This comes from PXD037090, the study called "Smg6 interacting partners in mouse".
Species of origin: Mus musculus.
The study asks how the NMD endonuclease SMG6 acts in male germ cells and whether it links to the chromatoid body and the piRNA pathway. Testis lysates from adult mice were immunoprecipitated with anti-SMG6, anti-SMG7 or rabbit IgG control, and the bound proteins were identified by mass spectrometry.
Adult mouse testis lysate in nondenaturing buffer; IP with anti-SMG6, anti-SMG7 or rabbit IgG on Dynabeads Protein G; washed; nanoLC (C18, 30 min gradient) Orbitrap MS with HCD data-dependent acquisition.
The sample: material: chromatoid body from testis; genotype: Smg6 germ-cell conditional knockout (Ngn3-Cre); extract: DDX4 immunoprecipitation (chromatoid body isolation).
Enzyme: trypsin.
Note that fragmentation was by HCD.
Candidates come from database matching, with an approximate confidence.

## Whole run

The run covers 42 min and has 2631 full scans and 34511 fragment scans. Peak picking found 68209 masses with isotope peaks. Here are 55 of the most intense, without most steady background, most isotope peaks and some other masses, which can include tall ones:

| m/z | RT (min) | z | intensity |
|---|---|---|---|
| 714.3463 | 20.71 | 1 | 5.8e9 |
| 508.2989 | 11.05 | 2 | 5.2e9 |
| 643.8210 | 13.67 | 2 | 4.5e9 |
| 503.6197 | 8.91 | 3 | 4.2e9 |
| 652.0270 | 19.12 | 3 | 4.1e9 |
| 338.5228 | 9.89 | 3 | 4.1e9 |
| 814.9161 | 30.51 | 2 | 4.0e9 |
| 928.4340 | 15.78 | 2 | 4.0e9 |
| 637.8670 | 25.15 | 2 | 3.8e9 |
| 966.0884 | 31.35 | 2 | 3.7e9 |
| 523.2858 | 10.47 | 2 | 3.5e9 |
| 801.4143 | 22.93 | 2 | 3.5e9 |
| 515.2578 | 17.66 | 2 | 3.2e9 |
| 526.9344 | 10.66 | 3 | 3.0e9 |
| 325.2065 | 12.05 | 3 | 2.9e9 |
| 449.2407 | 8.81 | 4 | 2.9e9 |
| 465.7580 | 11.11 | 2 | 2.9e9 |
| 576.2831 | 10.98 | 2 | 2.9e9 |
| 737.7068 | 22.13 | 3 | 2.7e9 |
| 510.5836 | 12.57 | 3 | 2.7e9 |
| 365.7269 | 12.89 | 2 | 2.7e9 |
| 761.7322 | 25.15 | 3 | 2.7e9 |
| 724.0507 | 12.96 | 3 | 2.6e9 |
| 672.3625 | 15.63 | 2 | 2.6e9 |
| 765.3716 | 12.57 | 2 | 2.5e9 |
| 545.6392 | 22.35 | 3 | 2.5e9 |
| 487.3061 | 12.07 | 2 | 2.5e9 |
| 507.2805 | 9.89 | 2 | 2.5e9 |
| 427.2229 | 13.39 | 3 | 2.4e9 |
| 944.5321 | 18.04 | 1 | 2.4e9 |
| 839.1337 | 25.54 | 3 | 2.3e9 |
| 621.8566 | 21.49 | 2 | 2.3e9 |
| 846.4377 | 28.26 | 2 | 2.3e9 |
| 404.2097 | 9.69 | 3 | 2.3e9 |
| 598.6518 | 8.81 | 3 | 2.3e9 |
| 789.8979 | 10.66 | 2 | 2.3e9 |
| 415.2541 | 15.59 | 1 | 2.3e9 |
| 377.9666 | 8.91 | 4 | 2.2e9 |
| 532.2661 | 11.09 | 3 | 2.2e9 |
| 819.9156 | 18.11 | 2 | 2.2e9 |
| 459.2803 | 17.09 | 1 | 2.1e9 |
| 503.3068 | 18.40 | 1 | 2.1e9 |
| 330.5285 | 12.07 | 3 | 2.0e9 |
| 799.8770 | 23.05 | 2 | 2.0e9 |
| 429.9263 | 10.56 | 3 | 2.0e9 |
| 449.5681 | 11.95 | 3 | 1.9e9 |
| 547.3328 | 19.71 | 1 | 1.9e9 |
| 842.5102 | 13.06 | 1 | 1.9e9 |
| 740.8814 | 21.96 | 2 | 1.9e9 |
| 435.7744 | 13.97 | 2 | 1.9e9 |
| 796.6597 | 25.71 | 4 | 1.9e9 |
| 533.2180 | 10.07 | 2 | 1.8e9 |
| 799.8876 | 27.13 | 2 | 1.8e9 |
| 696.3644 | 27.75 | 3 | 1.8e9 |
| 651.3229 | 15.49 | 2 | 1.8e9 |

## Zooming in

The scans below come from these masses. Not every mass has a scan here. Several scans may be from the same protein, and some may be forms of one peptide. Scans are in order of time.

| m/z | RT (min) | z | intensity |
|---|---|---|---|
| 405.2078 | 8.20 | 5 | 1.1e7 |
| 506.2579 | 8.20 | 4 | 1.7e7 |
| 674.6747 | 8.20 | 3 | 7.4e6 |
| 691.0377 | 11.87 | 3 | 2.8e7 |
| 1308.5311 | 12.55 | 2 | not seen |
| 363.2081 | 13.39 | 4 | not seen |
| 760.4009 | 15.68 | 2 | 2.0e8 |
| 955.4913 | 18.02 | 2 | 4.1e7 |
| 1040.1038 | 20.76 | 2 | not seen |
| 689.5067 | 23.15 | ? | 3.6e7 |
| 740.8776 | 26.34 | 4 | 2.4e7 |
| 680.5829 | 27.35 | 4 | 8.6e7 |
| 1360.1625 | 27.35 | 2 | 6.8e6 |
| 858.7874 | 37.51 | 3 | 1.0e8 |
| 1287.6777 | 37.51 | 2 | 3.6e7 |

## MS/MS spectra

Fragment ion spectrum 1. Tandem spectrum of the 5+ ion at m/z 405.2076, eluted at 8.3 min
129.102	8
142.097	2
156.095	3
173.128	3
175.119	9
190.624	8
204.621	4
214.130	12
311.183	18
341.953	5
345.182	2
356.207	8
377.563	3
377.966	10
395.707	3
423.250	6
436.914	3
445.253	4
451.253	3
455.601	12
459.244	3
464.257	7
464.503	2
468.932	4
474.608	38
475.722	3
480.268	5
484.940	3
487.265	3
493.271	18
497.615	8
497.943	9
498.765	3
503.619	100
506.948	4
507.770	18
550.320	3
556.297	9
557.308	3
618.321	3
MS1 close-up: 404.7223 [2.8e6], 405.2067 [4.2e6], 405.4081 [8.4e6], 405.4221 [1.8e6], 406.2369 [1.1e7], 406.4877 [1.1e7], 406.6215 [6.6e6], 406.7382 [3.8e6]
Peaks accounted for: 175.119 [y1+], 618.321 [y5+], 395.707 [y7++], 475.722 [y8++], 345.182 [y6++]
Assignment: TPLHPKEPTAC(cam)TAGKEER
How sure: 90%

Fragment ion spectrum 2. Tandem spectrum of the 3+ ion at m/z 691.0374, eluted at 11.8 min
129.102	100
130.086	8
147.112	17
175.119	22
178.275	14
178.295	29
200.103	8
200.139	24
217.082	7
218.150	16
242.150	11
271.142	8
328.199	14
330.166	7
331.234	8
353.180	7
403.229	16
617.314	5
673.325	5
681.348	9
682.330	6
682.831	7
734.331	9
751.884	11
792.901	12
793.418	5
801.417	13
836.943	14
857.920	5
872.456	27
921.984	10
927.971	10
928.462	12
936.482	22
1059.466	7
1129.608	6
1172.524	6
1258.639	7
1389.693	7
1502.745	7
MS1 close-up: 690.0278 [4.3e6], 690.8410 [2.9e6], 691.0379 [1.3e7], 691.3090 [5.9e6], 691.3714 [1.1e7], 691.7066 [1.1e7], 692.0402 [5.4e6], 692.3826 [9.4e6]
Peaks accounted for: 129.102 [y1-H2O+], 872.456 [y15++], 200.139 [b2+], 936.482 [y16++], 147.112 [y1+], 218.150 [y2+], 836.943 [y14++], 328.199 [b3+], 801.417 [y13++], 792.901 [y13-NH3++], 751.884 [y12++], 242.150 [internal-AAV], 927.971 [y16-NH3++], 200.103 [internal-QA], 130.086 [y1-NH3+], 331.234 [y3+], 271.142 [internal-QAA], 1389.693 [y11+], 1258.639 [y10+], 1502.745 [y12+], 1129.608 [y9+]
Assignment: AKQAAVLMEQERQQEIAK
How sure: 99%

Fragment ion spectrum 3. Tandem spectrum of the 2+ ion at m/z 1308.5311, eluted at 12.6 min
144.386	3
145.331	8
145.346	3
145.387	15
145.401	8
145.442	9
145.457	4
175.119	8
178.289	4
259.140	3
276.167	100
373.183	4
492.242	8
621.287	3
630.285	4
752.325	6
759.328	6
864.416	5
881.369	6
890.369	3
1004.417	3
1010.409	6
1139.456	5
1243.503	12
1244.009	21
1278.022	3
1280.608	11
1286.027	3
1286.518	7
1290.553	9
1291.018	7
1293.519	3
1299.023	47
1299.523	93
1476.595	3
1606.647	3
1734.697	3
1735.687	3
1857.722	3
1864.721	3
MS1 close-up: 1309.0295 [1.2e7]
Peaks accounted for: 276.167 [y2+], 1299.523 [precursor-NH3++], 1299.023 [precursor-H2O++], 1244.009 [y20++ isotope], 1243.503 [y20++], 175.119 [y1+], 492.242 [y4+], 759.328 [b6+], 1010.409 [y8+], 881.369 [y7+], 752.325 [y6+], 1139.456 [y9+], 630.285 [b5+], 373.183 [b3+], 621.287 [y5+], 1004.417 [b8+], 1735.687 [b14+ isotope], 259.140 [y2-NH3+], 890.369 [b7+], 1476.595 [b12+], 1734.697 [b14+]
Assignment: ESRQEEMNSQQEEEEMETDTR with an M+1 precursor
How sure: 98%

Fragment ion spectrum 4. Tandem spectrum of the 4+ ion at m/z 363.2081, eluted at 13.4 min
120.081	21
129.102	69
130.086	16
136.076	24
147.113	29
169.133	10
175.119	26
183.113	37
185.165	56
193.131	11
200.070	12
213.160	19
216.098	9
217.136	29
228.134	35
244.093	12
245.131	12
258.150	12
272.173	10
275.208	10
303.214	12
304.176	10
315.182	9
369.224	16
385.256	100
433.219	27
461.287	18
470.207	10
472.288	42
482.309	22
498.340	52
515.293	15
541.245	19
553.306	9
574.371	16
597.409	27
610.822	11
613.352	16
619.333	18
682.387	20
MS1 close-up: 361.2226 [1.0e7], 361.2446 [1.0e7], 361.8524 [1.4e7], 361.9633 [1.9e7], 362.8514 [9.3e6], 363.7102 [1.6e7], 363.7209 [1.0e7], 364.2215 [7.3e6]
Peaks accounted for: 129.102 [y1-H2O+], 185.165 [a2+], 147.113 [y1+], 136.076 [Y immonium], 213.160 [b2+], 619.333 [y9++], 461.287 [y3+], 574.371 [y4+], 130.086 [y1-NH3+], 610.822 [y9-NH3++], 275.208 [y2+], 553.306 [y8-H2O++]
Assignment: VINEEYKIWKK
How sure: 99%

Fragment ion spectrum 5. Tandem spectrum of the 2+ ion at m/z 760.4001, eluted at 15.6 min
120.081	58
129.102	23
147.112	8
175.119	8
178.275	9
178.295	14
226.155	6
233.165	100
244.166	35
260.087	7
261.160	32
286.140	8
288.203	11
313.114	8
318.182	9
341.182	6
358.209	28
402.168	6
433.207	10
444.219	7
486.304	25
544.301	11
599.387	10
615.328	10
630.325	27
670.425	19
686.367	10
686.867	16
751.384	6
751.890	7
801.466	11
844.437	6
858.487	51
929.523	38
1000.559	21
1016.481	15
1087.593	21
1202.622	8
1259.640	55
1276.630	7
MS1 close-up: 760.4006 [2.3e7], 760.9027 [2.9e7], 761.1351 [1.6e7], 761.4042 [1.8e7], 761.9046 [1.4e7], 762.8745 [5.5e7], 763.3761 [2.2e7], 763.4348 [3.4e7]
Peaks accounted for: 233.165 [a2+], 120.081 [F immonium], 1259.640 [y13+], 858.487 [y8+], 929.523 [y9+], 244.166 [y2+], 261.160 [b2+], 358.209 [y3+], 630.325 [y13++], 486.304 [y4+], 129.102 [y1-H2O+], 1000.559 [y10+], 1087.593 [y11+], 670.425 [y6+], 686.867 [y14++], 1016.481 [b11-H2O+], 544.301 [y11++], 801.466 [y7+], 433.207 [b4+], 599.387 [y5+], 318.182 [b3+], 147.112 [y1+], 1202.622 [y12+], 286.140 [internal-LGD], 1276.630 [b13+], 260.087 [internal-GDS], 751.890 [precursor-NH3++], 341.182 [y3-NH3+], 226.155 [y2-H2O+]
Assignment: FLGDSAAGMAIKNPK
How sure: 99%

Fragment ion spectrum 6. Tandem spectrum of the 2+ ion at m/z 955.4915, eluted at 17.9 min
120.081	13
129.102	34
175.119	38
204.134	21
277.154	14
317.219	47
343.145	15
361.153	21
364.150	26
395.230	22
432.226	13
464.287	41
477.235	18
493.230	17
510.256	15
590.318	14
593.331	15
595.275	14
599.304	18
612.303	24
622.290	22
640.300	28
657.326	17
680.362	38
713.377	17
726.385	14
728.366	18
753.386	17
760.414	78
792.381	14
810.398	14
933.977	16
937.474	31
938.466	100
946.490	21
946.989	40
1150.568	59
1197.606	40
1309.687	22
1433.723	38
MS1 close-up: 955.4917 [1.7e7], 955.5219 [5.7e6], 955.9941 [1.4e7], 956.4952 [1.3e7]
Peaks accounted for: 760.414 [y7+], 1150.568 [b11+], 946.989 [precursor-H2O++ isotope], 1197.606 [y11+], 175.119 [y1+], 1433.723 [y13-NH3+], 946.490 [precursor-H2O++], 361.153 [b4+], 599.304 [y11++], 713.377 [b7+], 343.145 [b4-H2O+]
Assignment: MGTAVPRPPQDMGQLGVR
How sure: 60%

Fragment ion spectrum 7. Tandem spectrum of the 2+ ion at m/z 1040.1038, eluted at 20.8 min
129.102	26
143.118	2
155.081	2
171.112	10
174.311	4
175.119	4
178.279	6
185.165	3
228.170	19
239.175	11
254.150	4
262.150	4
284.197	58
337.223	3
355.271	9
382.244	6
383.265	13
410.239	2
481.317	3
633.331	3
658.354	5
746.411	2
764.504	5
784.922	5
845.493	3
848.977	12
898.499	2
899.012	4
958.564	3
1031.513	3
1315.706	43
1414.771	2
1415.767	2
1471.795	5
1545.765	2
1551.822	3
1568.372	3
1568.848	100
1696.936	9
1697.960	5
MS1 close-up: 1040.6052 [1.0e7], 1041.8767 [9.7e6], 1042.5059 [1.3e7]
Peaks accounted for: 1568.848 [y14+], 284.197 [b3+], 1315.706 [y11+], 228.170 [internal-VK], 383.265 [b4+], 848.977 [y15++], 171.112 [b2+], 355.271 [a4+], 1696.936 [y15+], 382.244 [internal-VKPG], 784.922 [y14++], 1471.795 [y13+], 764.504 [b8+], 658.354 [y11++], 262.150 [y2+], 175.119 [y1+], 254.150 [internal-PGV], 958.564 [y8+], 845.493 [y7+], 1551.822 [y14-NH3+], 633.331 [y5+], 1415.767 [y12+ isotope], 143.118 [a2+], 898.499 [y16++], 746.411 [y6+], 155.081 [internal-PG], 1414.771 [y12+]
Assignment: VAIVKPGVPMEIVLNKESR
How sure: 99%

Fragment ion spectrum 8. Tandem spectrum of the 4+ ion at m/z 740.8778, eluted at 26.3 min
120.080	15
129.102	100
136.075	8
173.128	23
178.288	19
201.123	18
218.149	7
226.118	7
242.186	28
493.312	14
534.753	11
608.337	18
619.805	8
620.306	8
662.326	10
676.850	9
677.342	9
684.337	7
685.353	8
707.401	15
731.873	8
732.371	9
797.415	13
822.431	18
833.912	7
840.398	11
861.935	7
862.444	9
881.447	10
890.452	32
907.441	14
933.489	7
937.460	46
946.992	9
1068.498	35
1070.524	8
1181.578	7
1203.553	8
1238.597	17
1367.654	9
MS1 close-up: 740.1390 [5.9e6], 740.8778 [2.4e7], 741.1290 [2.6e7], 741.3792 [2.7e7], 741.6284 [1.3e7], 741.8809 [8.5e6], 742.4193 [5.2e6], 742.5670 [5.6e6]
Peaks accounted for: 129.102 [y1-H2O+], 937.460 [y8+], 1068.498 [y9+], 890.452 [b17++], 242.186 [b2+], 201.123 [y2-NH3+], 608.337 [y5+], 822.431 [y7+], 1238.597 [y11+], 707.401 [y6+], 120.080 [F immonium], 493.312 [y4+], 797.415 [b15++], 534.753 [y9++], 840.398 [y23+++], 881.447 [b17-H2O++], 1367.654 [y12+], 946.992 [b18++], 732.371 [b14-NH3++], 676.850 [b13++], 862.444 [b16++ isotope], 731.873 [b14-H2O++], 620.306 [y11++ isotope], 1203.553 [y22++], 619.805 [y11++], 1181.578 [y10+], 218.149 [y2+], 861.935 [b16++]
Assignment: LKTVLSANADHMAQIEGLMDDVDFKAK
How sure: 99%

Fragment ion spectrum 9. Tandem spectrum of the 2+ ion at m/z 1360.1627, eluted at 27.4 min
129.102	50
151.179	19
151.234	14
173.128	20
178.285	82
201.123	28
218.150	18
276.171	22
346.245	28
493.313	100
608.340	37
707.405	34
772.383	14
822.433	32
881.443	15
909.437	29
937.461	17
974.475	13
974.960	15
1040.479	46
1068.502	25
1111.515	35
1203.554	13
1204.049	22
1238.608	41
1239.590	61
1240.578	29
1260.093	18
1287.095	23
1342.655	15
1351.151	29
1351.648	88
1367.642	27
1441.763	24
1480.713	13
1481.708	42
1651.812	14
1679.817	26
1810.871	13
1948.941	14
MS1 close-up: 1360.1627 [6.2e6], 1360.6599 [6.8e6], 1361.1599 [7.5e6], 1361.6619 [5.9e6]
Compared with scan 8, the neutral mass is about 241.17 Da lighter. Shared peaks include that scan's y5+, y6+, y7+, y8+, y9+, y11+, y12+ and y22++.
Peaks accounted for: 493.313 [y4+], 1351.648 [precursor-NH3++], 1239.590 [b12+], 129.102 [y1-H2O+], 1040.479 [b10+], 1481.708 [b14+], 1238.608 [y11+], 608.340 [y5+], 1111.515 [b11+], 707.405 [y6+], 822.433 [y7+], 909.437 [b9+], 1351.151 [precursor-H2O++], 346.245 [y3+], 201.123 [b2+], 1367.642 [y12+], 1679.817 [y15+], 1068.502 [y9+], 1287.095 [b24++], 276.171 [internal-FK], 1204.049 [y22++ isotope], 173.128 [a2+], 218.150 [y2+], 1260.093 [y23++], 937.461 [y8+], 881.443 [a9+], 772.383 [b8+], 1651.812 [b16+], 974.475 [y17++], 1480.713 [y13+], 1203.554 [y22++], 1810.871 [y16+]
Assignment: TVLSANADHMAQIEGLMDDVDFKAK
How sure: 99%

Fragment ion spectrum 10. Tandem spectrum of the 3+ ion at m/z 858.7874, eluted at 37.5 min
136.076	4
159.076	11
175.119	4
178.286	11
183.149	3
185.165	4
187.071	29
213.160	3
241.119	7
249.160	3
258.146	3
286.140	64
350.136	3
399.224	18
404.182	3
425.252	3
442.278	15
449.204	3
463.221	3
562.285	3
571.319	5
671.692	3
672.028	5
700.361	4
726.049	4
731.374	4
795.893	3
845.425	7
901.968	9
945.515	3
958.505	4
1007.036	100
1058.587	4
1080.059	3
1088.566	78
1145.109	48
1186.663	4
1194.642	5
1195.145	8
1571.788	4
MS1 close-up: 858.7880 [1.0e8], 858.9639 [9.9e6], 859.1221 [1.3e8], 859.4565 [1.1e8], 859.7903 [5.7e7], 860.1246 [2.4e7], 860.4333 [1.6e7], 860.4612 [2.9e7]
Peaks accounted for: 1007.036 [y17++], 1088.566 [y18++], 286.140 [b3+], 1145.109 [y19++], 187.071 [b2+], 399.224 [b4+], 442.278 [y4+], 159.076 [a2+], 901.968 [y15++], 1195.145 [y20++ isotope], 845.425 [y14++], 571.319 [y5+], 1194.642 [y20++], 958.505 [y16++], 185.165 [internal-VI-CO], 175.119 [y1+], 136.076 [Y immonium], 700.361 [y6+], 731.374 [y12++], 795.893 [y13++], 562.285 [b5+], 213.160 [internal-VI], 425.252 [y4-NH3+], 1080.059 [y18-NH3++], 258.146 [a3+]
Assignment: DAVIYPILVEFTREVEEEPGLR
How sure: 99%

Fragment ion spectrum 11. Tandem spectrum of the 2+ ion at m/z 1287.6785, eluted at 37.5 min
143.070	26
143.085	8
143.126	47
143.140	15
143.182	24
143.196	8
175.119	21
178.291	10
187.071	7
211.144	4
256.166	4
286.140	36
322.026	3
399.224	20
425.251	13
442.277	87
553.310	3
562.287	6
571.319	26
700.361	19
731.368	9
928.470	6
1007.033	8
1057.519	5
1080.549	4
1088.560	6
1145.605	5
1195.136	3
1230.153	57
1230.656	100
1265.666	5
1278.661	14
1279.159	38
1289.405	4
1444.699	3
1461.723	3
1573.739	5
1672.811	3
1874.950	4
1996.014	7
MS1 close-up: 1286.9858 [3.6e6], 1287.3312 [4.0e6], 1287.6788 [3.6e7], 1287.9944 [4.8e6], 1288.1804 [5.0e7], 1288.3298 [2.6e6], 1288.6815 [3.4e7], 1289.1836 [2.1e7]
The same neutral mass as scan 10, in a different charge state and at about the same time. Recurring here: scan 10's b5+, y1+, y4+, y5+, y6+, y12++, y17++ and y18++.
Peaks accounted for: 1230.656 [y21++ isotope], 442.277 [y4+], 1230.153 [y21++], 1279.159 [precursor-NH3++], 286.140 [b3+], 571.319 [y5+], 175.119 [y1+], 399.224 [b4+], 700.361 [y6+], 1278.661 [precursor-H2O++], 425.251 [y4-NH3+], 731.368 [y12++], 1007.033 [y17++], 1996.014 [y17-NH3+], 187.071 [b2+], 928.470 [y8+], 562.287 [b5+], 1088.560 [y18++], 1573.739 [y13-NH3+], 1057.519 [y9+], 211.144 [internal-PI], 1461.723 [y12+], 1672.811 [y14-NH3+], 1444.699 [y12-NH3+], 553.310 [y5-H2O+]
Assignment: DAVIYPILVEFTREVEEEPGLR
How sure: 99%

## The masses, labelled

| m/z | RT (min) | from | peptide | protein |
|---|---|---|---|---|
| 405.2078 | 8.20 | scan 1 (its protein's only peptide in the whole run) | TPLHPKEPTAC(cam)TAGKEER | Exd1 (rests on one peptide) |
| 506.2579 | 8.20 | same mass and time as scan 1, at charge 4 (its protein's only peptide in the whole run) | TPLHPKEPTAC(cam)TAGKEER | Exd1 (rests on one peptide) |
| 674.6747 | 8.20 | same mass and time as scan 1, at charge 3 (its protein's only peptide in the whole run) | TPLHPKEPTAC(cam)TAGKEER | Exd1 (rests on one peptide) |
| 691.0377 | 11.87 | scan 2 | AKQAAVLMEQERQQEIAK | Sf3b2 |
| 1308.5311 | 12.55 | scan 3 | ESRQEEMNSQQEEEEMETDTR with an M+1 precursor | Sf3b2 |
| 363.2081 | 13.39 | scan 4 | VINEEYKIWKK | Rbbp4 (or a close relative) |
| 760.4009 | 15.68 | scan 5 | FLGDSAAGMAIKNPK | Hyou1 |
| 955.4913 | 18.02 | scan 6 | MGTAVPRPPQDMGQLGVR (uncertain) | Sf3b2, if the peptide is right |
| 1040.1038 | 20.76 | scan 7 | VAIVKPGVPMEIVLNKESR | Hyou1 |
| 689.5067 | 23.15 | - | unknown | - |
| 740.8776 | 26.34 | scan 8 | LKTVLSANADHMAQIEGLMDDVDFKAK | Hyou1 |
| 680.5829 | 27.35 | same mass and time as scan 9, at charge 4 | TVLSANADHMAQIEGLMDDVDFKAK | Hyou1 |
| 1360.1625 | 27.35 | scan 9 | TVLSANADHMAQIEGLMDDVDFKAK | Hyou1 |
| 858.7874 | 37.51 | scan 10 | DAVIYPILVEFTREVEEEPGLR | Hyou1 |
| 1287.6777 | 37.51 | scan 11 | DAVIYPILVEFTREVEEEPGLR | Hyou1 |

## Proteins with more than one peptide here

- Scans 2 and 3: 2 peptides of Splicing factor 3B subunit 2 (Sf3b2, Q3UJB0). These scans cover residues 164-181 and 264-284 of its 878 residues. Scan 6 may belong here too.
- Scans 5, 7, 8, 9, 10 and 11: 5 peptides of Hypoxia up-regulated protein 1 (Hyou1, Q9JKR6). These scans cover residues 47-65, 80-94, 316-342 and 439-460 of its 999 residues.